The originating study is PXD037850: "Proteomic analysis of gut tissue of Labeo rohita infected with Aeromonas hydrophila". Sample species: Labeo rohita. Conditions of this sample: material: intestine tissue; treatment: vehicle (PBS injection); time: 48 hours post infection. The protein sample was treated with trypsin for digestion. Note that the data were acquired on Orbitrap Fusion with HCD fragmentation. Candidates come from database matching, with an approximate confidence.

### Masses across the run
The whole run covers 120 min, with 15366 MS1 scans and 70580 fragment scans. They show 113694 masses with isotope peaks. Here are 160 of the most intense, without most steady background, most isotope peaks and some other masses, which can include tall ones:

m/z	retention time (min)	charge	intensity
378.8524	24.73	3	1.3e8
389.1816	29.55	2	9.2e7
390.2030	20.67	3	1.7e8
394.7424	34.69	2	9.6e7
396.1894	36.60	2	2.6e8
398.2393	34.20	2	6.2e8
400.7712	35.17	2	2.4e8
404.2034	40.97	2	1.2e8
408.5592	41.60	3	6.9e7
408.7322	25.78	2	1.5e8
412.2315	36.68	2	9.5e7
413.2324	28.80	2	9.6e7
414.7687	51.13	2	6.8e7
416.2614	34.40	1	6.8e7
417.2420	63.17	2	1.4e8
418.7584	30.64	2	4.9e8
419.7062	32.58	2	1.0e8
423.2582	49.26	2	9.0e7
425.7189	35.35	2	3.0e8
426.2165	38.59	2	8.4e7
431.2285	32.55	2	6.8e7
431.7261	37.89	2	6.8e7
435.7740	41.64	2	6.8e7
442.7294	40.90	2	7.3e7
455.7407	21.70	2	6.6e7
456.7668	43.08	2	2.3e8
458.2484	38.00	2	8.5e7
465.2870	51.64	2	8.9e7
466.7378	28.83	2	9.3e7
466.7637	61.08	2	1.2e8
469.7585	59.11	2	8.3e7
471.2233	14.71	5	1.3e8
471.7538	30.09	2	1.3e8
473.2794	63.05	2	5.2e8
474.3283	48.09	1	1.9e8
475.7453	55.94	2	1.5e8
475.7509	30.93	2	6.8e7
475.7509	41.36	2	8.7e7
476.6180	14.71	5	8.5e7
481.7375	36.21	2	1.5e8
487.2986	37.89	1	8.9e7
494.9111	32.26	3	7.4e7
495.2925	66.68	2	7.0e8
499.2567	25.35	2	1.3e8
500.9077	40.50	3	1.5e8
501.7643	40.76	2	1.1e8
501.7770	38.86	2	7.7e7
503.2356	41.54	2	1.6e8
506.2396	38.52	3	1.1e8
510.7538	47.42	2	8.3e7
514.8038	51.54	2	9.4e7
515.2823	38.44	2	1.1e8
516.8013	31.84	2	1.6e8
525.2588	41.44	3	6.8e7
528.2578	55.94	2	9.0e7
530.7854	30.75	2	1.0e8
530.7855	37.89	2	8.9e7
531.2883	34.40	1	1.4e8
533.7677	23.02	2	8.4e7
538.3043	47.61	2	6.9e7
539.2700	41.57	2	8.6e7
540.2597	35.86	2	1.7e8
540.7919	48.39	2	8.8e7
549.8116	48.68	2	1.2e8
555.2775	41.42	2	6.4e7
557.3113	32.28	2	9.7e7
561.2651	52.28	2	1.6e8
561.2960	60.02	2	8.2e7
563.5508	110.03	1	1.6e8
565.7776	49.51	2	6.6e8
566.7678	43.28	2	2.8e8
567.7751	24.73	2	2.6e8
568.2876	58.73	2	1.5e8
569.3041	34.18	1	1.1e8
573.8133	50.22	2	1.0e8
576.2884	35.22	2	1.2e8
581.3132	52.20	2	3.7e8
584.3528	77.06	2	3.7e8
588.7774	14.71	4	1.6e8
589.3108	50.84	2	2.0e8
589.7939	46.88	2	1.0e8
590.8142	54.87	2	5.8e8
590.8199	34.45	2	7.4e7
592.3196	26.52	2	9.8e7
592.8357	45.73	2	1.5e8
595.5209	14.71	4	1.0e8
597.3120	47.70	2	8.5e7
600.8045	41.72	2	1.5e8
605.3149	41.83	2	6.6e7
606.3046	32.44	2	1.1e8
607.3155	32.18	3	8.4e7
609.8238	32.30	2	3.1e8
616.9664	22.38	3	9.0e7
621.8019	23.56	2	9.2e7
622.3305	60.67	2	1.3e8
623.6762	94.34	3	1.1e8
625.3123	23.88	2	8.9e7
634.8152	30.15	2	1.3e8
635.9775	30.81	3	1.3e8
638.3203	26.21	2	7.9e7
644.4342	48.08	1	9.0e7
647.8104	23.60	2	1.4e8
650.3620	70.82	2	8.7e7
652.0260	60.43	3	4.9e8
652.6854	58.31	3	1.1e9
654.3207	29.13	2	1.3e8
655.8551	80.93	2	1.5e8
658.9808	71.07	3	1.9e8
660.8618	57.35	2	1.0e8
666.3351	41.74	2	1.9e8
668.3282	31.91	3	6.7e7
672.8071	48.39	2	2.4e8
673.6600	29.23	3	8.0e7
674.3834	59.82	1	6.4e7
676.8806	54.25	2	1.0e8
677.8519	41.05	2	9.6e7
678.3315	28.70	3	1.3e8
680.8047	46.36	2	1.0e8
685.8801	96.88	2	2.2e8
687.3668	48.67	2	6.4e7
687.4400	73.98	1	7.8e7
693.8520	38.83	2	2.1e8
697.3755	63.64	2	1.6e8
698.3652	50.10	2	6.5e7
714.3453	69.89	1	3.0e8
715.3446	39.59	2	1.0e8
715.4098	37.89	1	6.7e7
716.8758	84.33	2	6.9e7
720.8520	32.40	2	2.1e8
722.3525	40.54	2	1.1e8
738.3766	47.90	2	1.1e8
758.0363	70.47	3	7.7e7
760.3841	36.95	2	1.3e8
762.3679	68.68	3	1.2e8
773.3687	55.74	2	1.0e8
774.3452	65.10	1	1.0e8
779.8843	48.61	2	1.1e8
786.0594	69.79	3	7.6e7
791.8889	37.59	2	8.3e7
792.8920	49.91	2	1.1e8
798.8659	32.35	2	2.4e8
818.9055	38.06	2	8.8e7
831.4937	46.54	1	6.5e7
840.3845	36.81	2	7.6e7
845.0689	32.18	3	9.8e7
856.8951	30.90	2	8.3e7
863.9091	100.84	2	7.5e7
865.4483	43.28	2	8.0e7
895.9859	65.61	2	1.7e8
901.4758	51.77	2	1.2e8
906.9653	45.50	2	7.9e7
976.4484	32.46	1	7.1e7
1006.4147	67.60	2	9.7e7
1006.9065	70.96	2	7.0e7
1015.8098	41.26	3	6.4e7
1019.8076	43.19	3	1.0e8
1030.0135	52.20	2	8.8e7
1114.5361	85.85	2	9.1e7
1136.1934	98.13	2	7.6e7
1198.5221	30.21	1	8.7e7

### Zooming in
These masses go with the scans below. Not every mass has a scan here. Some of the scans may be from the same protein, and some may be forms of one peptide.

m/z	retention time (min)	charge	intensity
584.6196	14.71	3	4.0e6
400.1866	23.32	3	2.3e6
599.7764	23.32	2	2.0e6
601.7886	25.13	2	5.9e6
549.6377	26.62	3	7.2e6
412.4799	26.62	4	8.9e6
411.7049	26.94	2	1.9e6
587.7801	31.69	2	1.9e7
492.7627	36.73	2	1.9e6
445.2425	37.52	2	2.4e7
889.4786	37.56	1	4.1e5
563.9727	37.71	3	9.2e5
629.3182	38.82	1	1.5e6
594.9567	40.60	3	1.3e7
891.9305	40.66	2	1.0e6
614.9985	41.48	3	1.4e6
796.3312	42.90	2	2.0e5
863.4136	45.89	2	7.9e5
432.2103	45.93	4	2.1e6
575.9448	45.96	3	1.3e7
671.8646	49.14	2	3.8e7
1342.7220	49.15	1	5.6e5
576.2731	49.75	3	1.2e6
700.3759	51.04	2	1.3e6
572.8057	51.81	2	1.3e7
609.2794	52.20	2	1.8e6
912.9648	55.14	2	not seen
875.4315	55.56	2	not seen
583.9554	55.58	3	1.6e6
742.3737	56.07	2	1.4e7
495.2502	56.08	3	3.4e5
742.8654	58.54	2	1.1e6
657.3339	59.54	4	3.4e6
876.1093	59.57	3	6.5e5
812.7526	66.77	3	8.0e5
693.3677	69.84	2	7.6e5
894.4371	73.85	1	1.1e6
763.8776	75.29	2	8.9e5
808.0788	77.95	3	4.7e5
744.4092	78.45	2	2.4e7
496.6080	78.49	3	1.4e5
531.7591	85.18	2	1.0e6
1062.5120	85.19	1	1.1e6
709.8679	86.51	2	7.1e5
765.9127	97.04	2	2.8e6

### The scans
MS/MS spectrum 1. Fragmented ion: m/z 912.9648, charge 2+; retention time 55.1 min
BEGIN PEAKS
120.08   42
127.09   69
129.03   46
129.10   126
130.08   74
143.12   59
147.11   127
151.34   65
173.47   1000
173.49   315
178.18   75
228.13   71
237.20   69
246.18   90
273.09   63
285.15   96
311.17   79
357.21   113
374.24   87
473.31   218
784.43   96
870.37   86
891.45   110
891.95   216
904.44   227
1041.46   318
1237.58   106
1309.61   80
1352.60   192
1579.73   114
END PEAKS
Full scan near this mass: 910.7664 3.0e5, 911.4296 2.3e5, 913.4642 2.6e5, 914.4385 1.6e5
Fragment annotation:
129.10  a1
130.08  y1-NH3
147.11  y1
228.13  VQ internal
246.18  y2
285.15  b2
311.17  NPV internal
357.21  y3-NH3
374.24  y3
473.31  y4
904.44  p-NH3²⁺
1041.46  b9
1237.58  b11
1352.60  b12
1579.73  b14
Matches:
#1 (carb)-IQAQDRDGNPVDVQVK (35%)
Source protein: Filamin-A-like isoform X2 (ROHU_022969, A0A498MUQ8), if the peptide is right

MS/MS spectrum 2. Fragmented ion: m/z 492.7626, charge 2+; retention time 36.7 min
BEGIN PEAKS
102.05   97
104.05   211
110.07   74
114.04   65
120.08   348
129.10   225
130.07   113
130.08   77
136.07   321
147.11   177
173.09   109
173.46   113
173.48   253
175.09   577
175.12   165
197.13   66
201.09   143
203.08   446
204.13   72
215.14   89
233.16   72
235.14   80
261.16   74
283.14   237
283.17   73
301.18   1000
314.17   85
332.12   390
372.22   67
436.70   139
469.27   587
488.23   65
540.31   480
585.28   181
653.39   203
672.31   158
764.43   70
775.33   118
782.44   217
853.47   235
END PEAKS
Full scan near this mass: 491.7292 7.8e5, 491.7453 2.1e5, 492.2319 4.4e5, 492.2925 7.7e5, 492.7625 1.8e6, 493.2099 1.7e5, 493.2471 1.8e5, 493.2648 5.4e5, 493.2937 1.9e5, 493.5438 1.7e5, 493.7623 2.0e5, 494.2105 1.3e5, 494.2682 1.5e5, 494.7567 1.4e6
Fragment annotation:
102.05  imm(E)
104.05  imm(M)
129.10  y1-H2O
130.08  y1-NH3
147.11  y1
173.09  AE-CO internal
175.09  a2
201.09  AE internal
203.08  b2
204.13  y2
235.14  y5²⁺
283.17  y3-H2O
301.18  y3
314.17  AEI internal
332.12  b3
372.22  y4
469.27  y5
540.31  y6
653.39  y7
764.43  y8-H2O
782.44  y8
853.47  y9
Matches:
#1 MAEIAPAPGK (99%)
Source protein: Filamin-A-like isoform X2 (ROHU_022969, A0A498MUQ8)

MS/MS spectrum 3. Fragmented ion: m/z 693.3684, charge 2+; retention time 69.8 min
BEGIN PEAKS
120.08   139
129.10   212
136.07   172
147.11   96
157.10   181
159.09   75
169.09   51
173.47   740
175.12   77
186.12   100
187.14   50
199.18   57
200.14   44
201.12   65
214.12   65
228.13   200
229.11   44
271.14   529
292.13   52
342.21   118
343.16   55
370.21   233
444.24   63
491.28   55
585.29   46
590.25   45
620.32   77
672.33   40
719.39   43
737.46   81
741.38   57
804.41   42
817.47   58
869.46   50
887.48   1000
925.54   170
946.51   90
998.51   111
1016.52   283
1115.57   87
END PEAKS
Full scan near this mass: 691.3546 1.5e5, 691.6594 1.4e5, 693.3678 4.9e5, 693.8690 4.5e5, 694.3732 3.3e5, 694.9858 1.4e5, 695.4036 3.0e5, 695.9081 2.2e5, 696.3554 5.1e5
Fragment annotation:
129.10  a1
147.11  y1
157.10  b1
169.09  PA internal
186.12  NV-CO internal
201.12  VE-CO internal
214.12  NV internal
229.11  VE internal
271.14  b2
342.21  a3
343.16  NVE internal
370.21  b3
444.24  y9²⁺
491.28  y5
620.32  y6
719.39  y7
869.46  y9-H2O
887.48  y9
998.51  y10-H2O
1016.52  y10
Matches:
#1 (carb)-LNVEPAVETSGVK (85%)
Source protein: Filamin-A-like isoform X2 (ROHU_022969, A0A498MUQ8)

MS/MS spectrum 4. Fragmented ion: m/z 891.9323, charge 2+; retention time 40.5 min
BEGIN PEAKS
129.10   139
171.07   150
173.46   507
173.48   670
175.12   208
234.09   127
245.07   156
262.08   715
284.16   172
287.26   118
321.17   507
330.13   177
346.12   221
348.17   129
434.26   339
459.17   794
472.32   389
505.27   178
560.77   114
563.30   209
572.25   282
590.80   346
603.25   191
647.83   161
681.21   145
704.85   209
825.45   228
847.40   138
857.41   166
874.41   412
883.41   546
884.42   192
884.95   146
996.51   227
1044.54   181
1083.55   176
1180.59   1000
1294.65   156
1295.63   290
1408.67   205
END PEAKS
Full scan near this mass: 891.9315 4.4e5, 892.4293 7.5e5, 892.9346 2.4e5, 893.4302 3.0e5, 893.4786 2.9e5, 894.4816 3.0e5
Fragment annotation:
175.12  y1
234.09  a2
262.08  b2
472.32  y4
590.80  y11²⁺
603.25  b5
647.83  y12²⁺
704.85  y13²⁺
825.45  y7
883.41  p-NH3²⁺
996.51  y9
1083.55  y10
1180.59  y11
1294.65  y12
1408.67  y13
Matches:
#1 TC(cam)INNPSGNHTDALIR (99%)
Source protein: Filamin-A-like isoform X2 (ROHU_022969, A0A498MUQ8)

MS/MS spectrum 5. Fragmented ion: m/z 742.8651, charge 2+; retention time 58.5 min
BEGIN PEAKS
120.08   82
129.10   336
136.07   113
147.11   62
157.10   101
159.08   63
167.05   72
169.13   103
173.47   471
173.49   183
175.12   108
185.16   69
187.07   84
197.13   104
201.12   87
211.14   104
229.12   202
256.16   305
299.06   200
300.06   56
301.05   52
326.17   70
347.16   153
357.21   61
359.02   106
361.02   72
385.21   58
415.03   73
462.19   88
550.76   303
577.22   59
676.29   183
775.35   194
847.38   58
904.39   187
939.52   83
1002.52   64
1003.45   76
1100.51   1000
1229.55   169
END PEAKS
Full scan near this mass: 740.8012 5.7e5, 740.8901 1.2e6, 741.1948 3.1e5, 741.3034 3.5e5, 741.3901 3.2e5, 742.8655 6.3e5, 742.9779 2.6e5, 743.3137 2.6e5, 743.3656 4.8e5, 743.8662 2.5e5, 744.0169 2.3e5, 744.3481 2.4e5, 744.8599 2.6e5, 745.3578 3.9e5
Fragment annotation:
129.10  a2
157.10  b2
169.13  PV-CO internal
175.12  y1
197.13  PV internal
201.12  VE-CO internal
229.12  VE internal
256.16  b3
326.17  VEP internal
347.16  y3
385.21  b4
462.19  y4
550.76  y10²⁺
577.22  y5
676.29  y6
775.35  y7
904.39  y8
1003.45  y9
1100.51  y10
1229.55  y11
Matches:
#1 GVVEPVEVVDN(deam)GDR (99%)
Source protein: Filamin-A-like isoform X2 (ROHU_022969, A0A498MUQ8)

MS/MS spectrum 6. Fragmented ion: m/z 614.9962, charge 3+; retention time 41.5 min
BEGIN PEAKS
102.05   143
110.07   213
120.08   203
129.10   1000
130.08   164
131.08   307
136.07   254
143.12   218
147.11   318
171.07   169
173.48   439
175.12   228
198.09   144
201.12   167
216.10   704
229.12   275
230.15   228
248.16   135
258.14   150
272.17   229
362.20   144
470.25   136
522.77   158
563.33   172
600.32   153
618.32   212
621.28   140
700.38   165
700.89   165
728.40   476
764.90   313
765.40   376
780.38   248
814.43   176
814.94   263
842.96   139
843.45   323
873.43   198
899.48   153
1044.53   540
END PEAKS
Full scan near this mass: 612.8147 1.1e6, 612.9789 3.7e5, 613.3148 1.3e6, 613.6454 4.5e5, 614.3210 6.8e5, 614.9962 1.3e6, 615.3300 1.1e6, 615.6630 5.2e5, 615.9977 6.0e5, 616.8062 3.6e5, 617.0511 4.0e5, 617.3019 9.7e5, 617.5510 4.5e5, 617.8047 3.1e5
Fragment annotation:
102.05  imm(E)
110.07  imm(H)
120.08  imm(F)
129.10  y1-H2O
130.08  y1-NH3
131.08  a1
147.11  y1
198.09  b2-H2O
216.10  b2
230.15  y2-H2O
248.16  y2
362.20  y3
522.77  y9²⁺
700.38  y12²⁺
700.89  y12²⁺ 13C
764.90  y13²⁺
765.40  y13²⁺ 13C
814.43  y14²⁺
814.94  y14²⁺ 13C
1044.53  y9
Matches:
#1 (cam)-TGVELNKPTHFTVNTK (70%)
Source protein: Filamin-A-like isoform X2 (ROHU_022969, A0A498MUQ8), if the peptide is right

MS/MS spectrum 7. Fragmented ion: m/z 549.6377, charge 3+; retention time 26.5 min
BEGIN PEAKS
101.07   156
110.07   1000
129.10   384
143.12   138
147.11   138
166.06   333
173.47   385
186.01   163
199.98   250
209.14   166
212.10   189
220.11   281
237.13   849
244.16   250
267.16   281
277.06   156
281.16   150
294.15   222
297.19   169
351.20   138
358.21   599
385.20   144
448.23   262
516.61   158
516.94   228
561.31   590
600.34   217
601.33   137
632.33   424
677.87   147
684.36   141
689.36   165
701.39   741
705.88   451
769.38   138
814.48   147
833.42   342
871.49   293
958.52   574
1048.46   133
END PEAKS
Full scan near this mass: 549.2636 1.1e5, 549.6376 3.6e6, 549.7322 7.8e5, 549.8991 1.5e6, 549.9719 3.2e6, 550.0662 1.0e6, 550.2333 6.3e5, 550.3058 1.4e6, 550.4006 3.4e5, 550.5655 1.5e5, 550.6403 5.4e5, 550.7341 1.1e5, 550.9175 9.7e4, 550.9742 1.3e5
Fragment annotation:
101.07  imm(Q)
110.07  imm(H)
129.10  y1-H2O
147.11  y1
209.14  a2
212.10  PN internal
237.13  b2
281.16  b6²⁺
294.15  b3
351.20  y6²⁺
358.21  y3
448.23  b5
516.61  y15³⁺
516.94  y15³⁺ 13C
561.31  b6
600.34  y5
684.36  y6-NH3
689.36  b7
701.39  y6
705.88  y14²⁺
814.48  y7
833.42  b9
871.49  y8
958.52  y9
Matches:
#1 VHGPGLQSGITNKPNK (99%)
Source protein: Filamin-A-like isoform X2 (ROHU_022969, A0A498MUQ8)

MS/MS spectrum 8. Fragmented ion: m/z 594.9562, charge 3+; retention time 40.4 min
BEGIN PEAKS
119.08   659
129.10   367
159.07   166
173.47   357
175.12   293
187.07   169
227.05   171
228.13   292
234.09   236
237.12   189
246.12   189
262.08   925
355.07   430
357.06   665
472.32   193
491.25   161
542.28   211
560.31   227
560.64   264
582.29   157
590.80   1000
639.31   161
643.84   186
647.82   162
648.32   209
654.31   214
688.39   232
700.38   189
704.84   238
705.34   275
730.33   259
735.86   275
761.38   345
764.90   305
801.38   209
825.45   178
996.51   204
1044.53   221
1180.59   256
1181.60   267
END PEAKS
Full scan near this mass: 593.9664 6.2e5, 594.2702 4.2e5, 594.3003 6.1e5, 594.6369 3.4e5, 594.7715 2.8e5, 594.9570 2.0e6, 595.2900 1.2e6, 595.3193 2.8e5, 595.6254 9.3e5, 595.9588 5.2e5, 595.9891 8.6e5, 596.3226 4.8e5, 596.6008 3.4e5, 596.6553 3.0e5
The same neutral mass as scan 4, at another charge and at about the same time. Shared peaks include that scan's y1, y4, y7, y9, y11, y11²⁺, y12²⁺ and y13²⁺.
Fragment annotation:
159.07  DA-CO internal
175.12  y1
187.07  DA internal
228.13  IN internal
234.09  a2
262.08  b2
472.32  y4
542.28  y10²⁺
582.29  y11-NH3²⁺
590.80  y11²⁺
639.31  y12-NH3²⁺
647.82  y12²⁺
648.32  y12²⁺ 13C
688.39  y6
704.84  y13²⁺
705.34  y13²⁺ 13C
761.38  y14²⁺
825.45  y7
996.51  y9
1180.59  y11
1181.60  y11 13C
Matches:
#1 TC(cam)INNPSGNHTDALIR (99%)
Source protein: Filamin-A-like isoform X2 (ROHU_022969, A0A498MUQ8)

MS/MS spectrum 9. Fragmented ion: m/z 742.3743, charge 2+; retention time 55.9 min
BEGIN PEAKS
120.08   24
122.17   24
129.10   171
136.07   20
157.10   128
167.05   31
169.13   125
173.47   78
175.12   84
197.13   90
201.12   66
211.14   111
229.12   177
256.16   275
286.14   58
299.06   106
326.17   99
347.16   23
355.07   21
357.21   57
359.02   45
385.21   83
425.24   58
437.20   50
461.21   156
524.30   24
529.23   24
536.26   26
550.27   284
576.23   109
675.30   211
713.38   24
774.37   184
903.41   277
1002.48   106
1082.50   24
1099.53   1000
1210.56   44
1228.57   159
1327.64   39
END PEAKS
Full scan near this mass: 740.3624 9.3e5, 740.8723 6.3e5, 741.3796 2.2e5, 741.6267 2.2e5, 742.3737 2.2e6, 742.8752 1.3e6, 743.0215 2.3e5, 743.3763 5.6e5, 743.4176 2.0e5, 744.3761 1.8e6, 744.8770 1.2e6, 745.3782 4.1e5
Relative to scan 5, this peptide measures about 0.98 Da lighter. The peaks in common include scan 5's b2, b3, b4, y1 and y3. Moved by the same mass: that scan's y4 to 461.21, y5 to 576.23, y6 to 675.30, y7 to 774.37, y8 to 903.41.
Fragment annotation:
129.10  a2
157.10  b2
169.13  PV-CO internal
175.12  y1
197.13  PV internal
201.12  VE-CO internal
229.12  VE internal
256.16  b3
326.17  VEP internal
347.16  y3
357.21  a4
385.21  b4
425.24  VVEP internal
461.21  y4
524.30  PVEVV internal
550.27  y10²⁺
576.23  y5
675.30  y6
774.37  y7
903.41  y8
1002.48  y9
1082.50  y10-NH3
1099.53  y10
1210.56  y11-H2O
1228.57  y11
1327.64  y12
Matches:
#1 GVVEPVEVVDNGDR (99%)
Source protein: Filamin-A-like isoform X2 (ROHU_022969, A0A498MUQ8)

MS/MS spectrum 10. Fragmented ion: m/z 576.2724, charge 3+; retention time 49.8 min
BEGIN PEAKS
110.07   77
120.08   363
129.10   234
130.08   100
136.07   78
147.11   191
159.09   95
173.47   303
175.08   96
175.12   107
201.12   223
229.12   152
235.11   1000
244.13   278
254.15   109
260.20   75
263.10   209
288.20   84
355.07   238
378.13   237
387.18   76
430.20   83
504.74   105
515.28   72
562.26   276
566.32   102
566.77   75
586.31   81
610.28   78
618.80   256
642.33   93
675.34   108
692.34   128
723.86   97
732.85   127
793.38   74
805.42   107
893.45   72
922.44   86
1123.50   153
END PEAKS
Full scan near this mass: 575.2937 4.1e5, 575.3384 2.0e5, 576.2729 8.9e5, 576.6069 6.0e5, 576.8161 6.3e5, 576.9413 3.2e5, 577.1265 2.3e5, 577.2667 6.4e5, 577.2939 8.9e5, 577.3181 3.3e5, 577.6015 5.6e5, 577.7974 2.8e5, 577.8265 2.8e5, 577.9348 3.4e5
Fragment annotation:
110.07  imm(H)
120.08  imm(F)
129.10  y1-H2O
130.08  y1-NH3
147.11  y1
201.12  TV internal
229.12  DI internal
235.11  a2
263.10  b2
378.13  b3
504.74  y9²⁺
562.26  y10²⁺
610.28  y11-NH3²⁺
618.80  y11²⁺
675.34  y12²⁺
732.85  y13²⁺
1123.50  y10
Matches:
#1 DFDIIN(deam)NHDGTHTVK (80%)
#2 DFDIINN(deam)HDGTHTVK (5%)
The fragments leave the site open.
Source protein: Filamin-A-like isoform X2 (ROHU_022969, A0A498MUQ8)

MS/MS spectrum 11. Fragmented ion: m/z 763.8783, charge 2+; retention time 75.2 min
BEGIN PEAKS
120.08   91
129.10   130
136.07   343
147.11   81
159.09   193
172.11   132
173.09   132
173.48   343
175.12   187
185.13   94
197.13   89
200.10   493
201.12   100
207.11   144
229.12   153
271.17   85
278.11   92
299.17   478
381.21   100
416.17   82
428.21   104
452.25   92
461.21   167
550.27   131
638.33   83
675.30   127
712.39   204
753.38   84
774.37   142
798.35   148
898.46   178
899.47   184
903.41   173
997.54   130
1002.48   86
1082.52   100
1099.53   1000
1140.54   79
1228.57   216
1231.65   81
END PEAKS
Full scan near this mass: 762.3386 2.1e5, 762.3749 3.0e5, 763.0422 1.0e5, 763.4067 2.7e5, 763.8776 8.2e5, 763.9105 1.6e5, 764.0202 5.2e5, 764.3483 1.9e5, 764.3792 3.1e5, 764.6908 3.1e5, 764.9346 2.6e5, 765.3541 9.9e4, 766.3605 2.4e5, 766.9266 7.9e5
Compared with scan 9, this peptide measures about 43.01 Da heavier. The peaks in common include that scan's y4, y6, y7, y8, y9, y10, y10²⁺ and y11. Moved by the same mass: that scan's b2 to 200.10, b3 to 299.17, b4 to 428.21.
Fragment annotation:
172.11  a2
175.12  y1
197.13  PV internal
200.10  b2
201.12  VE-CO internal
229.12  VE internal
271.17  a3
299.17  b3
428.21  b4
461.21  y4
550.27  y10²⁺
675.30  y6
753.38  b7
774.37  y7
903.41  y8
1002.48  y9
1082.52  y10-NH3
1099.53  y10
1228.57  y11
Matches:
#1 (carb)-GVVEPVEVVDNGDR (85%)
Source protein: Filamin-A-like isoform X2 (ROHU_022969, A0A498MUQ8)

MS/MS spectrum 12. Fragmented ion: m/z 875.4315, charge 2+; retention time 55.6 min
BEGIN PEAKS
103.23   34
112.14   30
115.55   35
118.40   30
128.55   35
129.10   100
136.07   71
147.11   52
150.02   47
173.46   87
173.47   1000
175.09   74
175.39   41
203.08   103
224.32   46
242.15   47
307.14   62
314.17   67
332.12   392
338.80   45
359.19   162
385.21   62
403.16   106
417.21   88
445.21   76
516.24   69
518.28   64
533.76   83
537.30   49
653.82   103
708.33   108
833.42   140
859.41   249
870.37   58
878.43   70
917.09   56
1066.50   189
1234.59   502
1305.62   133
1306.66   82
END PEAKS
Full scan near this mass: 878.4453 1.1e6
Relative to scan 2, this peptide measures about 765.34 Da heavier. Recurring here: scan 2's b2, b3 and y1. Moved by the same mass: scan 2's y3 to 1066.50 (y9 here), y5 to 1234.59 (y11 here), y6 to 1305.62 (y12 here).
Fragment annotation:
129.10  y1-H2O
136.07  imm(Y)
147.11  y1
175.09  a2
203.08  b2
314.17  AEI internal
332.12  b3
359.19  y3
385.21  AEIA internal
417.21  a4
445.21  b4
516.24  b5
533.76  y9²⁺
708.33  PGKDFY internal
1066.50  y9
1234.59  y11
1305.62  y12
Matches:
#1 MAEIAPAPGKDFYPDK (90%)
Source protein: Filamin-A-like isoform X2 (ROHU_022969, A0A498MUQ8)

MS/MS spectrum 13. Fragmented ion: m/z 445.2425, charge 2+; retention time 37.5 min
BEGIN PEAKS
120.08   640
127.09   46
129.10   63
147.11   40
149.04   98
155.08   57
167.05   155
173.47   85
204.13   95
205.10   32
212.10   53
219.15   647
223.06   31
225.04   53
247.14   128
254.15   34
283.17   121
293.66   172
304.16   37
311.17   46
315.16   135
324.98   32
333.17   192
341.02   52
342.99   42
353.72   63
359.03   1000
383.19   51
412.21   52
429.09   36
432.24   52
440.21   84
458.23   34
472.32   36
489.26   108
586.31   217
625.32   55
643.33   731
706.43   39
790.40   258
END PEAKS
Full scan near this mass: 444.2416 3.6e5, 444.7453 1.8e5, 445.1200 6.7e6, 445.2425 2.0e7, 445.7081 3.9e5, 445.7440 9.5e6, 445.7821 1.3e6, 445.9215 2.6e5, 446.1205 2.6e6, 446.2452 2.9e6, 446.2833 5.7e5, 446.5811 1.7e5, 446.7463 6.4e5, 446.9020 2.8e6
Fragment annotation:
120.08  imm(F)
127.09  GP-CO internal
129.10  y1-H2O
147.11  y1
155.08  GP internal
204.13  y2
205.10  FG internal
212.10  GPG internal
219.15  a2
247.14  b2
254.15  PGV internal
293.66  y6²⁺
304.16  b3
311.17  GPGV internal
315.16  y3-H2O
333.17  y3
383.19  PGVE internal
432.24  y4
440.21  PGVEG internal
489.26  y5
586.31  y6
625.32  y7-H2O
643.33  y7
790.40  y8
Matches:
#1 VFGPGVEGK (99%)
Source protein: Filamin-A-like isoform X2 (ROHU_022969, A0A498MUQ8)

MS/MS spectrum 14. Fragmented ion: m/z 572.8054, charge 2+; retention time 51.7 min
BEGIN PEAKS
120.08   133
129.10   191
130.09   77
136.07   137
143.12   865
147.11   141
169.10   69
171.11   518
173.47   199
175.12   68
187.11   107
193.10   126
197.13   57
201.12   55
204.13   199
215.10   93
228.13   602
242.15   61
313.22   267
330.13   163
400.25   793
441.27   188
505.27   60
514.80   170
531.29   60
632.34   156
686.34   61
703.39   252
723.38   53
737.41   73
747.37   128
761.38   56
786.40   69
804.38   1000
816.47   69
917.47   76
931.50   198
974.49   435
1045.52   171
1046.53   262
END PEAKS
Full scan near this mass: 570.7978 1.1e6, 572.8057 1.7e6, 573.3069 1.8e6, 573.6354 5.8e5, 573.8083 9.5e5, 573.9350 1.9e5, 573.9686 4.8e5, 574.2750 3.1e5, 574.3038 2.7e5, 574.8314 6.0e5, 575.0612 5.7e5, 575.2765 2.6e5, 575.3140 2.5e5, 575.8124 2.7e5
Fragment annotation:
129.10  y1-H2O
130.09  y1-NH3
143.12  a2
147.11  y1
171.11  b2
187.11  y2-NH3
197.13  PV internal
204.13  y2
228.13  b3
242.15  AGI internal
400.25  y4
531.29  y5
632.34  y6
747.37  y7
804.38  y8
917.47  y9
974.49  y10
1045.52  y11
Matches:
#1 VAGIGDTMPVGK (99%)
Source protein: Filamin-A-like isoform X2 (ROHU_022969, A0A498MUQ8)
Probable second peptide in the scan: VDDISQEIVK (2+), giving b2 215.10, b3 330.13, y6 703.39, y7 816.47, y8 931.50, y9 1046.53

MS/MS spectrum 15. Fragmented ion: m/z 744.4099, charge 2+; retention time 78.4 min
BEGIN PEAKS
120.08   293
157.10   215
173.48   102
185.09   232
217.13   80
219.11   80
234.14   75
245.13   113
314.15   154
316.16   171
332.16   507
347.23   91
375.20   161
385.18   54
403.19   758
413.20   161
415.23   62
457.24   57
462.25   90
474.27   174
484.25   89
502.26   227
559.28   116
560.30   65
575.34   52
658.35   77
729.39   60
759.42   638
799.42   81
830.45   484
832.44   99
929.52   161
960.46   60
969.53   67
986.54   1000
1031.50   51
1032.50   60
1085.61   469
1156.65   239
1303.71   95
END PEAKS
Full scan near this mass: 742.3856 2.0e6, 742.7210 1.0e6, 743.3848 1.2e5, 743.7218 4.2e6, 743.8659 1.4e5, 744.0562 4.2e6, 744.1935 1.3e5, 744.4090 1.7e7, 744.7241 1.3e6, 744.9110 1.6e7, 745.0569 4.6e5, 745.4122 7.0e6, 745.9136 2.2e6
Fragment annotation:
120.08  imm(F)
157.10  a2
185.09  b2
217.13  PF-CO internal
219.11  FA internal
234.14  y2
245.13  PF internal
314.15  b3-H2O
316.16  PFA internal
332.16  b3
347.23  y3
375.20  a4
385.18  b4-H2O
403.19  b4
413.20  PSLD internal
415.23  PFAV internal
462.25  y4
474.27  a5
502.26  b5
559.28  b6
575.34  y5
658.35  b7
729.39  b8
759.42  y7
830.45  y8
929.52  y9
969.53  y10-NH3
986.54  y10
1085.61  y11
1156.65  y12
1303.71  y13
Matches:
#1 SPFAVGVAPSLDLSK (99%)
Source protein: Filamin-A-like isoform X2 (ROHU_022969, A0A498MUQ8)

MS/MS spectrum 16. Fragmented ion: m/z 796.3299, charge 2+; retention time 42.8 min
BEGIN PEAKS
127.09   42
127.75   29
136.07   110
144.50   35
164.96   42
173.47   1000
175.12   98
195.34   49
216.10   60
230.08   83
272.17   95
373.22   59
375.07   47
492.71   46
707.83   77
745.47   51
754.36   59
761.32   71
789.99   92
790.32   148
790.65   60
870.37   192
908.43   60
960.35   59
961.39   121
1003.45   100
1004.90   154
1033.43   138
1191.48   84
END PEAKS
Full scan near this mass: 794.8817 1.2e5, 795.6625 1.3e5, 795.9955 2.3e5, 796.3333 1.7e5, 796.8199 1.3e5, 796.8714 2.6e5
Fragment annotation:
136.07  imm(Y)
175.12  y1
230.08  b2
272.17  y2
373.22  y3
870.37  y7
1033.43  y8
Matches:
#1 DNGNGTYSC(cam)SYTPR (90%)
Source protein: Filamin-A-like isoform X2 (ROHU_022969, A0A498MUQ8)

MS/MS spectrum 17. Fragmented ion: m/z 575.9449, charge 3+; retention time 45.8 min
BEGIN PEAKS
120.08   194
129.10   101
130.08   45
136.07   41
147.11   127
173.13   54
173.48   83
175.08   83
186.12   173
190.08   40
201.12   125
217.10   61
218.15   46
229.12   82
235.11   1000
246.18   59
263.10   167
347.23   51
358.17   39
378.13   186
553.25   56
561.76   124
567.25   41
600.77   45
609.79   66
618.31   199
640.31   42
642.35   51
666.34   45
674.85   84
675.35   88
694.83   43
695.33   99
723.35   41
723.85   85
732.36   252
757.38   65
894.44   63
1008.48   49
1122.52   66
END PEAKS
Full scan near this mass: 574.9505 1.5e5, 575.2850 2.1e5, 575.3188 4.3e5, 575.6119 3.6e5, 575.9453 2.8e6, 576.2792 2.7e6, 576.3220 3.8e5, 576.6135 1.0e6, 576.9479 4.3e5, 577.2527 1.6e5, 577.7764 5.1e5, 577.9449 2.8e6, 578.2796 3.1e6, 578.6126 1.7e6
Fragment annotation:
120.08  imm(F)
129.10  y1-H2O
130.08  y1-NH3
147.11  y1
173.13  TV-CO internal
201.12  TV internal
229.12  DI internal
235.11  a2
246.18  y2
263.10  b2
347.23  y3
378.13  b3
553.25  y10-NH3²⁺
561.76  y10²⁺
609.79  y11-NH3²⁺
618.31  y11²⁺
642.35  y6
666.34  y12-NH3²⁺
674.85  y12²⁺
675.35  y12²⁺ 13C
723.35  y13-H2O²⁺
723.85  y13-NH3²⁺
732.36  y13²⁺
757.38  y7
894.44  y8
1008.48  y9
1122.52  y10
Matches:
#1 DFDIINNHDGTHTVK (99%)
Source protein: Filamin-A-like isoform X2 (ROHU_022969, A0A498MUQ8)

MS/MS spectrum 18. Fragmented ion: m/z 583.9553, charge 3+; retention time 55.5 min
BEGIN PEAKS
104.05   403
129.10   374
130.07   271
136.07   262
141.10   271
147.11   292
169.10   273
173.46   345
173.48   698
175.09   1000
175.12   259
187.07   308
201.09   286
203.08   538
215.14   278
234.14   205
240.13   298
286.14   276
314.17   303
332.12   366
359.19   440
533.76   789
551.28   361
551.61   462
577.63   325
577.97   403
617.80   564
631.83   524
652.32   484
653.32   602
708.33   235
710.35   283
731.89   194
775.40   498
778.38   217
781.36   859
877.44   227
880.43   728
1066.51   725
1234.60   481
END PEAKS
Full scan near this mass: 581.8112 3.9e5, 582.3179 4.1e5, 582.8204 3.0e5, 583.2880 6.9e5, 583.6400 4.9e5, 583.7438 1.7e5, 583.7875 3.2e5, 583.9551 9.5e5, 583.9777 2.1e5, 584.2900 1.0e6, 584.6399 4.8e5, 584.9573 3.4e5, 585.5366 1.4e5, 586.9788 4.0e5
Same neutral mass as scan 12, in a different charge state and at about the same time. The peaks in common include scan 12's b2, b3, y1, y3, y9, y9²⁺ and y11.
Fragment annotation:
104.05  imm(M)
129.10  y1-H2O
136.07  imm(Y)
147.11  y1
175.09  a2
203.08  b2
240.13  APA internal
314.17  AEI internal
332.12  b3
359.19  y3
533.76  y9²⁺
617.80  y11²⁺
653.32  y12²⁺
708.33  PGKDFY internal
1066.51  y9
1234.60  y11
Matches:
#1 MAEIAPAPGKDFYPDK (90%)
Source protein: Filamin-A-like isoform X2 (ROHU_022969, A0A498MUQ8)

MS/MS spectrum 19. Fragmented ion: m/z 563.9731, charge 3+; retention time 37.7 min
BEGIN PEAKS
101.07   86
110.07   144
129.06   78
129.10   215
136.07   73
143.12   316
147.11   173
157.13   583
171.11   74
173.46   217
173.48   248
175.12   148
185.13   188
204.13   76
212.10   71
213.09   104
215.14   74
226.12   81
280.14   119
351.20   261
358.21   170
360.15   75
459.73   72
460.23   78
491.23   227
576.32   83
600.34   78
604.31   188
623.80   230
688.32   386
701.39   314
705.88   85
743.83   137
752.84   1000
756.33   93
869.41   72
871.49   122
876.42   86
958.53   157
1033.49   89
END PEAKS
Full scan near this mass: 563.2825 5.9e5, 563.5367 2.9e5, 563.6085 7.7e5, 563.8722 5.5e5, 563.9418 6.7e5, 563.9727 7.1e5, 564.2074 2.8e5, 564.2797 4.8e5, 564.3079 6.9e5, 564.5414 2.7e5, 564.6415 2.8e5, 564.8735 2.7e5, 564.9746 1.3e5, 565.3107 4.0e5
Relative to scan 7, the neutral mass is about 43.01 Da heavier. The peaks in common include that scan's y1, y3, y5, y6, y6²⁺, y8, y9 and y14²⁺. Shifted by that mass: that scan's b2 to 280.14, b5 to 491.23, b6 to 604.31, b9 to 876.42.
Fragment annotation:
101.07  imm(Q)
110.07  imm(H)
129.10  y1-H2O
147.11  y1
212.10  GPG internal
280.14  b2
351.20  y6²⁺
358.21  y3
491.23  b5
576.32  a6
600.34  y5
604.31  b6
701.39  y6
705.88  y14²⁺
871.49  y8
876.42  b9
958.53  y9
Matches:
#1 (carb)-VHGPGLQSGITNKPNK (85%)
Source protein: Filamin-A-like isoform X2 (ROHU_022969, A0A498MUQ8)

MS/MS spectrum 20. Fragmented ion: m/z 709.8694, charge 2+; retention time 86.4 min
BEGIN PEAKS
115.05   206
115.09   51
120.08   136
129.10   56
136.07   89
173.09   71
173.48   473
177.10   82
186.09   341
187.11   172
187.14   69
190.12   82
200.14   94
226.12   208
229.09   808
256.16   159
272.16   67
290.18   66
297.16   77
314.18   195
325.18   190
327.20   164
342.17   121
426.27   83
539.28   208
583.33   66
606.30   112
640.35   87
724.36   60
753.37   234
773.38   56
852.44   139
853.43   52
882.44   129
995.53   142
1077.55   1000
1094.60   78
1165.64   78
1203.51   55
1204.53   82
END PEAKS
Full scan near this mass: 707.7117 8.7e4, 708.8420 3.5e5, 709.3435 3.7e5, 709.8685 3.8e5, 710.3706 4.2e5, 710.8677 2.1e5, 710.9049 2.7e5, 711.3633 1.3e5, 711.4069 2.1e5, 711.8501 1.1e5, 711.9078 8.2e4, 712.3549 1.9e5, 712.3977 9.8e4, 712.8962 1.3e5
Fragment annotation:
115.05  b1
120.08  imm(F)
129.10  y1-H2O
187.11  SV internal
226.12  PQ internal
229.09  b2
314.18  a3
325.18  NIP internal
342.17  b3
539.28  y10²⁺
606.30  y6
753.37  y7
852.44  y8
882.44  b8-H2O
1077.55  y10
Matches:
#1 (carb)-ANIPQVFSVDASK (85%)
Source protein: Filamin-A-like isoform X2 (ROHU_022969, A0A498MUQ8)

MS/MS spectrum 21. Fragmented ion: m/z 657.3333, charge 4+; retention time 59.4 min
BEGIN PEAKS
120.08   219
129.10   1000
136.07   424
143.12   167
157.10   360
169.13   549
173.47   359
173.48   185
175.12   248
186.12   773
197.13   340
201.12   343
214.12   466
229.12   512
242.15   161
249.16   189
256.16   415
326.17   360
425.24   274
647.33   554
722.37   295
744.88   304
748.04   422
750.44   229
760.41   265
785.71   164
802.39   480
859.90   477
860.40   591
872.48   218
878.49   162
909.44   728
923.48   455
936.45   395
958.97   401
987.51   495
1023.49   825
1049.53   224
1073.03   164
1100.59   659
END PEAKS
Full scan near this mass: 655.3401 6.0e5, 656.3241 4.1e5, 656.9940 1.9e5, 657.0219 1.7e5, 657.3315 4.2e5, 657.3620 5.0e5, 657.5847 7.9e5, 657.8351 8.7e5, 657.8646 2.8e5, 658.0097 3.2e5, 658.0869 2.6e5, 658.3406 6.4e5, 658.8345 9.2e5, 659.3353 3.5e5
Relative to scan 5, the neutral mass is about 1141.59 Da heavier. Shared peaks include that scan's b2, b3 and y1.
Fragment annotation:
129.10  a2
136.07  imm(Y)
157.10  b2
169.13  PV-CO internal
175.12  y1
197.13  PV internal
201.12  TV internal
229.12  VE internal
256.16  b3
326.17  VEP internal
425.24  VVEP internal
722.37  y6
744.88  y13²⁺
748.04  y20³⁺
802.39  y14²⁺
859.90  y15²⁺
860.40  y15²⁺ 13C
909.44  y16²⁺
958.97  y17²⁺
1023.49  y18²⁺
1073.03  y19²⁺
Matches:
#1 GVVEPVEVVDN(deam)GDRTHTVSYVPTR (90%)
Source protein: Filamin-A-like isoform X2 (ROHU_022969, A0A498MUQ8)

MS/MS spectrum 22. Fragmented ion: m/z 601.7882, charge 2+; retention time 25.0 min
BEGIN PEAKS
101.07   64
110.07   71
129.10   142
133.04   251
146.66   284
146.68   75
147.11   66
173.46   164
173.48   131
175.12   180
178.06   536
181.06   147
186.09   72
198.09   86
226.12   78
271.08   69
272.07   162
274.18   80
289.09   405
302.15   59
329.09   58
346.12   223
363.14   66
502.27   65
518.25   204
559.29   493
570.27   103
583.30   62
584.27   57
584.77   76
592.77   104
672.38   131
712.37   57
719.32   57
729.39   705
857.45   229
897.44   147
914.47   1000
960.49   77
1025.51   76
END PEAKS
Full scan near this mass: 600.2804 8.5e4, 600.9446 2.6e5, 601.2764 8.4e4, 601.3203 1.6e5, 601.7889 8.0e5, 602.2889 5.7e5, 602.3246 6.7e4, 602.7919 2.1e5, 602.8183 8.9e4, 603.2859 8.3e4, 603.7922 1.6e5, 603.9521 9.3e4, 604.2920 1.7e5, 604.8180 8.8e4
Fragment annotation:
101.07  imm(Q)
133.04  a1
175.12  y1
186.09  QG internal
271.08  b2-H2O
272.07  b2-NH3
274.18  y2
289.09  b2
329.09  b3-NH3
346.12  b3
502.27  y4
559.29  y5
592.77  p-H2O²⁺
672.38  y6
729.39  y7
857.45  y8
897.44  y9-NH3
914.47  y9
1025.51  y10-NH3
Matches:
#1 C(cam)QGQGLGNNVR (99%)
Source protein: Filamin-A-like isoform X2 (ROHU_022969, A0A498MUQ8)

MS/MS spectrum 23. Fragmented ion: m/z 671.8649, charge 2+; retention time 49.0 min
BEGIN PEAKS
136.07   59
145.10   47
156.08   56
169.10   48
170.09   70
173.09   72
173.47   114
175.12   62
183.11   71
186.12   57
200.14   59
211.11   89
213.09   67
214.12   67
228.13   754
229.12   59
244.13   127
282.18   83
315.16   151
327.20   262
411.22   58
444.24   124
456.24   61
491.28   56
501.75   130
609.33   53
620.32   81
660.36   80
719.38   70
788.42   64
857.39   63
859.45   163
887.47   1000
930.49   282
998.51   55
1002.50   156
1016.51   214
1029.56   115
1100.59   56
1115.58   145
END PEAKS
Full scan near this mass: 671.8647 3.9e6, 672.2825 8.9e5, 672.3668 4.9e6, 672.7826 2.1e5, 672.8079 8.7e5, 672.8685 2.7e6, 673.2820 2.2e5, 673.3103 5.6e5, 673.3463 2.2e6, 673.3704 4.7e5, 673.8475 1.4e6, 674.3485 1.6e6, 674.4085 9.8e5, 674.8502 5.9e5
Compared with scan 3, this peptide measures about 43.01 Da lighter. Recurring here: scan 3's y5, y6, y7, y9, y9²⁺ and y10. Moved by the same mass: scan 3's b2 to 228.13, b3 to 327.20.
Fragment annotation:
169.10  PA internal
186.12  NV-CO internal
200.14  a2
211.11  b2-NH3
214.12  NV internal
228.13  b2
229.12  VE internal
244.13  SGV internal
327.20  b3
444.24  y9²⁺
456.24  b4
491.28  y5
620.32  y6
719.38  y7
887.47  y9
998.51  y10-H2O
1016.51  y10
1115.58  y11
Matches:
#1 LNVEPAVETSGVK (99%)
Source protein: Filamin-A-like isoform X2 (ROHU_022969, A0A498MUQ8)

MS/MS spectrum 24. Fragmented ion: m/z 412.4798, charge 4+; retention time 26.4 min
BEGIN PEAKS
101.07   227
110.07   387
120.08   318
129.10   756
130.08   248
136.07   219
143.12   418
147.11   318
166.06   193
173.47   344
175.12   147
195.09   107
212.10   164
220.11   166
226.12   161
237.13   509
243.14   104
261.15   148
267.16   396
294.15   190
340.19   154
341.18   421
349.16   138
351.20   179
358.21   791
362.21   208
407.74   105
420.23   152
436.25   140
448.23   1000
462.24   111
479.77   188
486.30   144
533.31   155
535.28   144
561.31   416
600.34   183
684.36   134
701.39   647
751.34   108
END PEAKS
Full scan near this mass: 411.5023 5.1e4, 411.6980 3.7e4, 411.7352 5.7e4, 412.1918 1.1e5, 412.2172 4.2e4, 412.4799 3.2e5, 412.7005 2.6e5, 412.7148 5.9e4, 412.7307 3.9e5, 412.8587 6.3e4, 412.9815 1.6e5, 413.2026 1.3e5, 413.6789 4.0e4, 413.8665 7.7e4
Same neutral mass as scan 7, at another charge and at about the same time. Recurring here: scan 7's b3, b5, b6, y1, y3, y5, y6 and y6²⁺.
Fragment annotation:
101.07  imm(Q)
110.07  imm(H)
129.10  y1-H2O
130.08  y1-NH3
147.11  y1
195.09  HG internal
212.10  PN internal
237.13  b2
243.14  y2-H2O
261.15  y2
294.15  b3
340.19  y3-H2O
341.18  y3-NH3
349.16  HGPG internal
351.20  y6²⁺
358.21  y3
407.74  y7²⁺
420.23  a5
436.25  y8²⁺
448.23  b5
479.77  y9²⁺
486.30  y4
533.31  a6
535.28  y10-NH3²⁺
561.31  b6
600.34  y5
684.36  y6-NH3
701.39  y6
Matches:
#1 VHGPGLQSGITNKPNK (99%)
Source protein: Filamin-A-like isoform X2 (ROHU_022969, A0A498MUQ8)

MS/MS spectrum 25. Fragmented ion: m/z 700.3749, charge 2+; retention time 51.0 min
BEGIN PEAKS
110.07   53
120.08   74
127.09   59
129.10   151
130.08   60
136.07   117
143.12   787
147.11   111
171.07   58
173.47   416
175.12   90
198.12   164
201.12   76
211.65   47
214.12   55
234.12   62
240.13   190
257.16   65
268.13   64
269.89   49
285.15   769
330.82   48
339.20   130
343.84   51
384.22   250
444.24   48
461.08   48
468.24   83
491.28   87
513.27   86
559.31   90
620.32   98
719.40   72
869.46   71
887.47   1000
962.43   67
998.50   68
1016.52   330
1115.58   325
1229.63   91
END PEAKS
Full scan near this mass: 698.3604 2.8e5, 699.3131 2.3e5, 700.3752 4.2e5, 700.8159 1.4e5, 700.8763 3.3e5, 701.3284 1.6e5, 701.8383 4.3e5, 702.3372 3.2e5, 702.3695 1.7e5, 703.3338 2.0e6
Against scan 23, the neutral mass is about 57.02 Da heavier. Recurring here: that scan's y5, y6, y9, y9²⁺, y10 and y11. Moved by the same mass: that scan's b2 to 285.15, b3 to 384.22, b4 to 513.27.
Fragment annotation:
129.10  y1-H2O
130.08  y1-NH3
143.12  a1
147.11  y1
214.12  NV internal
257.16  a2
268.13  b2-NH3
285.15  b2
384.22  b3
444.24  y9²⁺
491.28  y5
513.27  b4
620.32  y6
869.46  y9-H2O
887.47  y9
998.50  y10-H2O
1016.52  y10
1115.58  y11
1229.63  y12
Matches:
#1 (cam)-LNVEPAVETSGVK (75%)
Source protein: Filamin-A-like isoform X2 (ROHU_022969, A0A498MUQ8), if the peptide is right

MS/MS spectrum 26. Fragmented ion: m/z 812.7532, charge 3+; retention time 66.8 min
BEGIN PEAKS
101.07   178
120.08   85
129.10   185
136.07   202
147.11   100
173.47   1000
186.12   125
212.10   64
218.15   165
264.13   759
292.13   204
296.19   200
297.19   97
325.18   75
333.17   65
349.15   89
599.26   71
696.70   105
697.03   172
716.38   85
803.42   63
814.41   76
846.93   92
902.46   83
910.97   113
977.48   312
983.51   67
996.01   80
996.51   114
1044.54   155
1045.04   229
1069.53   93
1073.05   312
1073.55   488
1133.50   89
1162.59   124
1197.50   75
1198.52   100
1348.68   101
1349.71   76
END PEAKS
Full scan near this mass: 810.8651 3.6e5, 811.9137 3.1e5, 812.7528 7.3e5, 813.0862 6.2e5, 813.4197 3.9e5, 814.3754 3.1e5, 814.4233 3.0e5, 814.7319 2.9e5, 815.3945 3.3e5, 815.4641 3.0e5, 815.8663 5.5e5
Fragment annotation:
101.07  a1
120.08  imm(F)
129.10  y1-H2O
136.07  imm(Y)
147.11  y1
186.12  GK internal
212.10  GPG internal
218.15  y2
264.13  a2
292.13  b2
325.18  GPGL internal
333.17  y3
349.15  b3
803.42  y16²⁺
814.41  b17²⁺
846.93  y17²⁺
902.46  y18-NH3²⁺
910.97  y18²⁺
977.48  y9
996.01  y20²⁺
996.51  y20²⁺ 13C
1044.54  y21²⁺
1045.04  y21²⁺ 13C
1073.05  y22²⁺
1073.55  y22²⁺ 13C
1162.59  y11
1348.68  y13
Matches:
#1 (cam)-AYGPGLQSSGLSVGKPAEFTVDAK (60%)
Source protein: Filamin-A-like isoform X2 (ROHU_022969, A0A498MUQ8), if the peptide is right

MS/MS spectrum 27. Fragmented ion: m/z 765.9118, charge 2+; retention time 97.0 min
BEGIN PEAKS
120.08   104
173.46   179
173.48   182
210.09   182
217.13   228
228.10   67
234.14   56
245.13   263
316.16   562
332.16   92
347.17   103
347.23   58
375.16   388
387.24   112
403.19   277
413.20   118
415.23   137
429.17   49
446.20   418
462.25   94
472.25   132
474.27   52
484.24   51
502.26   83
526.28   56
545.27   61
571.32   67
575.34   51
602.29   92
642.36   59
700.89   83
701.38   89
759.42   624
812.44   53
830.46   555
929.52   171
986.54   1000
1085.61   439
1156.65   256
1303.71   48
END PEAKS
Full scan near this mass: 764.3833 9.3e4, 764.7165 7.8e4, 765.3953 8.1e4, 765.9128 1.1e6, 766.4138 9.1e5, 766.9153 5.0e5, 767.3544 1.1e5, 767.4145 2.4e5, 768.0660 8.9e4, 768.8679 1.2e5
Relative to scan 15, this peptide measures about 43.00 Da heavier. The peaks in common include scan 15's y5, y7, y8, y9, y10, y11, y12 and y13. Moved by the same mass: that scan's b2 to 228.10, b3 to 375.16, b4 to 446.20, b5 to 545.27, b6 to 602.29.
Fragment annotation:
120.08  imm(F)
210.09  b2-H2O
217.13  PF-CO internal
228.10  b2
234.14  y2
245.13  PF internal
316.16  PFA internal
347.17  a3
347.23  y3
375.16  b3
413.20  PSLD internal
415.23  PFAV internal
446.20  b4
462.25  y4
472.25  PFAVG internal
526.28  PSLDL internal
545.27  b5
571.32  PFAVGV internal
575.34  y5
602.29  b6
700.89  y14²⁺
759.42  y7
812.44  y8-H2O
830.46  y8
929.52  y9
986.54  y10
1085.61  y11
1156.65  y12
1303.71  y13
Matches:
#1 (carb)-SPFAVGVAPSLDLSK (90%)
Source protein: Filamin-A-like isoform X2 (ROHU_022969, A0A498MUQ8)

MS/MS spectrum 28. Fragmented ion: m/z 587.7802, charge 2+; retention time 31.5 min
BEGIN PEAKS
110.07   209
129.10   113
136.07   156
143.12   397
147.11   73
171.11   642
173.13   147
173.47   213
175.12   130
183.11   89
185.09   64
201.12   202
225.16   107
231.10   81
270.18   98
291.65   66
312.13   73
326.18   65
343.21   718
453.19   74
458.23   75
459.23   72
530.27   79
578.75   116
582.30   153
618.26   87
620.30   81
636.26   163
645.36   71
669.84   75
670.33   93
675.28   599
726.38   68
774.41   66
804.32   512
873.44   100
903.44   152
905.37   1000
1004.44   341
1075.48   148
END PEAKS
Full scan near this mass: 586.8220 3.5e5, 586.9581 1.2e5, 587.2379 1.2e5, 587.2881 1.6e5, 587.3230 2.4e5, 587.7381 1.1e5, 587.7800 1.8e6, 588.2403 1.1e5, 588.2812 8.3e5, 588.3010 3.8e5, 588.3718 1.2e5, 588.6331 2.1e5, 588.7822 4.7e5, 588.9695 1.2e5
Fragment annotation:
143.12  a2
171.11  b2
173.13  VT-CO internal
175.12  y1
183.11  VT-H2O internal
201.12  VT internal
231.10  TE internal
270.18  b3
326.18  y3-NH3
343.21  y3
453.19  y8²⁺
458.23  y4
618.26  y5
675.28  y6
804.32  y7
905.37  y8
1004.44  y9
1075.48  y10
Matches:
#1 VAVTEGC(cam)DPAR (99%)
Source protein: Filamin-A-like isoform X2 (ROHU_022969, A0A498MUQ8)

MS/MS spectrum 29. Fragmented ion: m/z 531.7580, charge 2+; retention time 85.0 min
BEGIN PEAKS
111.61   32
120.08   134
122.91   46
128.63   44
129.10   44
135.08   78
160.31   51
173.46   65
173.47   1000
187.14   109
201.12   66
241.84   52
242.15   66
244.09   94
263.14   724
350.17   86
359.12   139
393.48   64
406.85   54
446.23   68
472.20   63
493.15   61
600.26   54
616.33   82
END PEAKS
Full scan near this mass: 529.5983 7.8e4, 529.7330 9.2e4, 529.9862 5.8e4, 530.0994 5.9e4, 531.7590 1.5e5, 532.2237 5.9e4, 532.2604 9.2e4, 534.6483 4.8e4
Fragment annotation:
120.08  imm(F)
244.09  b2
263.14  y2
350.17  y3
359.12  b3
472.20  b4
600.26  b5
Matches:
#1 NEDIQLSPF (99%)
Source protein: Filamin-A-like isoform X2 (ROHU_022969, A0A498MUQ8)

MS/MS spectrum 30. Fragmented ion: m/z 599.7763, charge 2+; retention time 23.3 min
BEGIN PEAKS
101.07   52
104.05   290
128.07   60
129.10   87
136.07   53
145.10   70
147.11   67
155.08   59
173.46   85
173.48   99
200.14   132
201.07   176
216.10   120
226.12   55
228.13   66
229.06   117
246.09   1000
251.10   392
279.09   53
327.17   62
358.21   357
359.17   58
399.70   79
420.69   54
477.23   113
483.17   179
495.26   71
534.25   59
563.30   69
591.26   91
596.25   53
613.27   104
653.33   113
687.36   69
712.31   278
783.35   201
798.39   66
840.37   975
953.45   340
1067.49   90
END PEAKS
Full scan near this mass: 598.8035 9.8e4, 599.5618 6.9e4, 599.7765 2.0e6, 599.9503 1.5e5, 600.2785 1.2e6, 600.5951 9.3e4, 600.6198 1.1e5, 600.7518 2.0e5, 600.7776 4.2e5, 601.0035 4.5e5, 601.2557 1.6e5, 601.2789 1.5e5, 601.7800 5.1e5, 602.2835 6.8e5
Fragment annotation:
104.05  imm(M)
129.10  y1-H2O
147.11  y1
200.14  NI-CO internal
228.13  NI internal
229.06  b2-NH3
246.09  b2
358.21  y3
359.17  b3
420.69  y8²⁺
477.23  y9²⁺
495.26  y4
534.25  y10²⁺
591.26  p-NH3²⁺
712.31  y6
783.35  y7
840.37  y8
953.45  y9
1067.49  y10
Matches:
#1 MNIGAGC(cam)HPNK (99%)
Source protein: Filamin-A-like isoform X2 (ROHU_022969, A0A498MUQ8)

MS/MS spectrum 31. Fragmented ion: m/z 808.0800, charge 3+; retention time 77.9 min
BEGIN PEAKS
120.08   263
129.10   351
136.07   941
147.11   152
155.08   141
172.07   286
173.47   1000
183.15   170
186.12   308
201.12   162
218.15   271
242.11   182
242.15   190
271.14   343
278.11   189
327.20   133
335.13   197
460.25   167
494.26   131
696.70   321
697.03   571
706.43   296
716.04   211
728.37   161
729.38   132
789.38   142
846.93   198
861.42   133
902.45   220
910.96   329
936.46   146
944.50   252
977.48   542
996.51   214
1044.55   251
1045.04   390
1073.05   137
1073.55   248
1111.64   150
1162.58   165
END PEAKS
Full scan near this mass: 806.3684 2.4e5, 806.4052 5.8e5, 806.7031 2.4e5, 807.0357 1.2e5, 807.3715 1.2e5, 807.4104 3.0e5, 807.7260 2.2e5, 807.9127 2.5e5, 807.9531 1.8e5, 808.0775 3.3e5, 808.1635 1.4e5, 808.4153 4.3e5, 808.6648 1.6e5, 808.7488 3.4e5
Fragment annotation:
120.08  imm(F)
129.10  y1-H2O
136.07  imm(Y)
147.11  y1
201.12  y2-NH3
218.15  y2
278.11  b2
335.13  b3
696.70  y21³⁺
697.03  y21³⁺ 13C
902.45  y18-NH3²⁺
910.96  y18²⁺
936.46  b19-H2O²⁺
977.48  y9
1073.05  y22²⁺
1073.55  y22²⁺ 13C
Matches:
#1 (carb)-AYGPGLQSSGLSVGKPAEFTVDAK (35%)
Source protein: Filamin-A-like isoform X2 (ROHU_022969, A0A498MUQ8), if the peptide is right

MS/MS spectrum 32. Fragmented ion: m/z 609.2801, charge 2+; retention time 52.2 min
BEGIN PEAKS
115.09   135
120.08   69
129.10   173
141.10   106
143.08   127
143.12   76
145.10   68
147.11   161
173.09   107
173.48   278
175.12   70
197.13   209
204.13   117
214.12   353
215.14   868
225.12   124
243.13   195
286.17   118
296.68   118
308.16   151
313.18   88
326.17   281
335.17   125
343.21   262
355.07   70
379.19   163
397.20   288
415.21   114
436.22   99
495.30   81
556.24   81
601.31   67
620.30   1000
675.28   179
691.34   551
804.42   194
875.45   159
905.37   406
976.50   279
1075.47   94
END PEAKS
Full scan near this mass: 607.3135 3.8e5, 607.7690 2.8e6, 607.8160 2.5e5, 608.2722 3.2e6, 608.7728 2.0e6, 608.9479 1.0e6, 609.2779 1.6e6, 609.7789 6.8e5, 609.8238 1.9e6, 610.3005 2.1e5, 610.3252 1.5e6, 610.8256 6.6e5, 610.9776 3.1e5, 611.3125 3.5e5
Against scan 28, this peptide measures about 43.00 Da heavier. The peaks in common include that scan's y1, y3, y6, y8 and y10. Shifted by that mass: scan 28's b2 to 214.12, b3 to 313.18.
Fragment annotation:
115.09  a1
143.08  b1
175.12  y1
214.12  b2
313.18  b3
343.21  y3
675.28  y6
905.37  y8
1075.47  y10
Matches:
#1 (carb)-VAVTEGC(cam)DPAR (85%)
Source protein: Filamin-A-like isoform X2 (ROHU_022969, A0A498MUQ8)

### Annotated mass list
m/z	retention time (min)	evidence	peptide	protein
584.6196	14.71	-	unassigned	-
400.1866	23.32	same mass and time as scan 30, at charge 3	MNIGAGC(cam)HPNK	Filamin-A-like isoform X2 (A0A498MUQ8)
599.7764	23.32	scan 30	MNIGAGC(cam)HPNK	Filamin-A-like isoform X2 (A0A498MUQ8)
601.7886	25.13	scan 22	C(cam)QGQGLGNNVR	Filamin-A-like isoform X2 (A0A498MUQ8)
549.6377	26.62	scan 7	VHGPGLQSGITNKPNK	Filamin-A-like isoform X2 (A0A498MUQ8)
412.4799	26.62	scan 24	VHGPGLQSGITNKPNK	Filamin-A-like isoform X2 (A0A498MUQ8)
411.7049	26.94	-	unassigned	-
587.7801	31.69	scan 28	VAVTEGC(cam)DPAR	Filamin-A-like isoform X2 (A0A498MUQ8)
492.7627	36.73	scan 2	MAEIAPAPGK	Filamin-A-like isoform X2 (A0A498MUQ8)
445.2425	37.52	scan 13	VFGPGVEGK	Filamin-A-like isoform X2 (A0A498MUQ8)
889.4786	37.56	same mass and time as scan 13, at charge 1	VFGPGVEGK	Filamin-A-like isoform X2 (A0A498MUQ8)
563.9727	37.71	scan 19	(carb)-VHGPGLQSGITNKPNK	Filamin-A-like isoform X2 (A0A498MUQ8)
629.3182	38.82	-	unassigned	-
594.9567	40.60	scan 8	TC(cam)INNPSGNHTDALIR	Filamin-A-like isoform X2 (A0A498MUQ8)
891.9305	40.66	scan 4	TC(cam)INNPSGNHTDALIR	Filamin-A-like isoform X2 (A0A498MUQ8)
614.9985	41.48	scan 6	(cam)-TGVELNKPTHFTVNTK (uncertain)	Filamin-A-like isoform X2 (A0A498MUQ8), if the peptide is right
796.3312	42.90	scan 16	DNGNGTYSC(cam)SYTPR	Filamin-A-like isoform X2 (A0A498MUQ8)
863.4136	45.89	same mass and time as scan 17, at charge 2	DFDIINNHDGTHTVK	Filamin-A-like isoform X2 (A0A498MUQ8)
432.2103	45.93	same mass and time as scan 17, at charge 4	DFDIINNHDGTHTVK	Filamin-A-like isoform X2 (A0A498MUQ8)
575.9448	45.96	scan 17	DFDIINNHDGTHTVK	Filamin-A-like isoform X2 (A0A498MUQ8)
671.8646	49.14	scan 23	LNVEPAVETSGVK	Filamin-A-like isoform X2 (A0A498MUQ8)
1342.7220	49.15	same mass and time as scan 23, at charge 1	LNVEPAVETSGVK	Filamin-A-like isoform X2 (A0A498MUQ8)
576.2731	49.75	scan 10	DFDIIN(deam)NHDGTHTVK (site uncertain)	Filamin-A-like isoform X2 (A0A498MUQ8)
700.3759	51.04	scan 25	(cam)-LNVEPAVETSGVK (uncertain)	Filamin-A-like isoform X2 (A0A498MUQ8), if the peptide is right
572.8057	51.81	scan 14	VAGIGDTMPVGK	Filamin-A-like isoform X2 (A0A498MUQ8)
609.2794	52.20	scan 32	(carb)-VAVTEGC(cam)DPAR	Filamin-A-like isoform X2 (A0A498MUQ8)
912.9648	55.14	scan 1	(carb)-IQAQDRDGNPVDVQVK (only a guess)	Filamin-A-like isoform X2 (A0A498MUQ8), if the peptide is right
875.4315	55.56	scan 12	MAEIAPAPGKDFYPDK	Filamin-A-like isoform X2 (A0A498MUQ8)
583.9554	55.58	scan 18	MAEIAPAPGKDFYPDK	Filamin-A-like isoform X2 (A0A498MUQ8)
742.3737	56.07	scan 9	GVVEPVEVVDNGDR	Filamin-A-like isoform X2 (A0A498MUQ8)
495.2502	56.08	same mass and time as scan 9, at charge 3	GVVEPVEVVDNGDR	Filamin-A-like isoform X2 (A0A498MUQ8)
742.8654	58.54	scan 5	GVVEPVEVVDN(deam)GDR	Filamin-A-like isoform X2 (A0A498MUQ8)
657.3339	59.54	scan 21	GVVEPVEVVDN(deam)GDRTHTVSYVPTR	Filamin-A-like isoform X2 (A0A498MUQ8)
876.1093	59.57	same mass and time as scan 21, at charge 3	GVVEPVEVVDN(deam)GDRTHTVSYVPTR	Filamin-A-like isoform X2 (A0A498MUQ8)
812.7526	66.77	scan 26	(cam)-AYGPGLQSSGLSVGKPAEFTVDAK (uncertain)	Filamin-A-like isoform X2 (A0A498MUQ8), if the peptide is right
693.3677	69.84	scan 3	(carb)-LNVEPAVETSGVK	Filamin-A-like isoform X2 (A0A498MUQ8)
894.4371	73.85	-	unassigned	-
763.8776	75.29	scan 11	(carb)-GVVEPVEVVDNGDR	Filamin-A-like isoform X2 (A0A498MUQ8)
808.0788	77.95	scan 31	(carb)-AYGPGLQSSGLSVGKPAEFTVDAK (only a guess)	Filamin-A-like isoform X2 (A0A498MUQ8), if the peptide is right
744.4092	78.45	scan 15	SPFAVGVAPSLDLSK	Filamin-A-like isoform X2 (A0A498MUQ8)
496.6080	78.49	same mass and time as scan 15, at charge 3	SPFAVGVAPSLDLSK	Filamin-A-like isoform X2 (A0A498MUQ8)
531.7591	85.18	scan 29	NEDIQLSPF	Filamin-A-like isoform X2 (A0A498MUQ8)
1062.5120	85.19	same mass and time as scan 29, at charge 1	NEDIQLSPF	Filamin-A-like isoform X2 (A0A498MUQ8)
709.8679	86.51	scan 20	(carb)-ANIPQVFSVDASK	Filamin-A-like isoform X2 (A0A498MUQ8)
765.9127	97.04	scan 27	(carb)-SPFAVGVAPSLDLSK	Filamin-A-like isoform X2 (A0A498MUQ8)

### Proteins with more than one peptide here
- Scans 2, 3, 4, 5, 7, 8, 9, 10, 11, 12, 13, 14, 15, 16, 17, 18, 19, 20, 21, 22, 23, 24, 27, 28, 29, 30 and 32: 17 peptides of Filamin-A-like isoform X2 (ROHU_022969, A0A498MUQ8). These scans cover residues 626-650, 701-714, 737-747, 898-912, 935-949, 952-963, 1130-1151, 1178-1193, 1230-1240, 1243-1258, 1336-1359 and 1374-1397 of its 2487 residues. Scans 1, 6, 25, 26 and 31 may belong here too.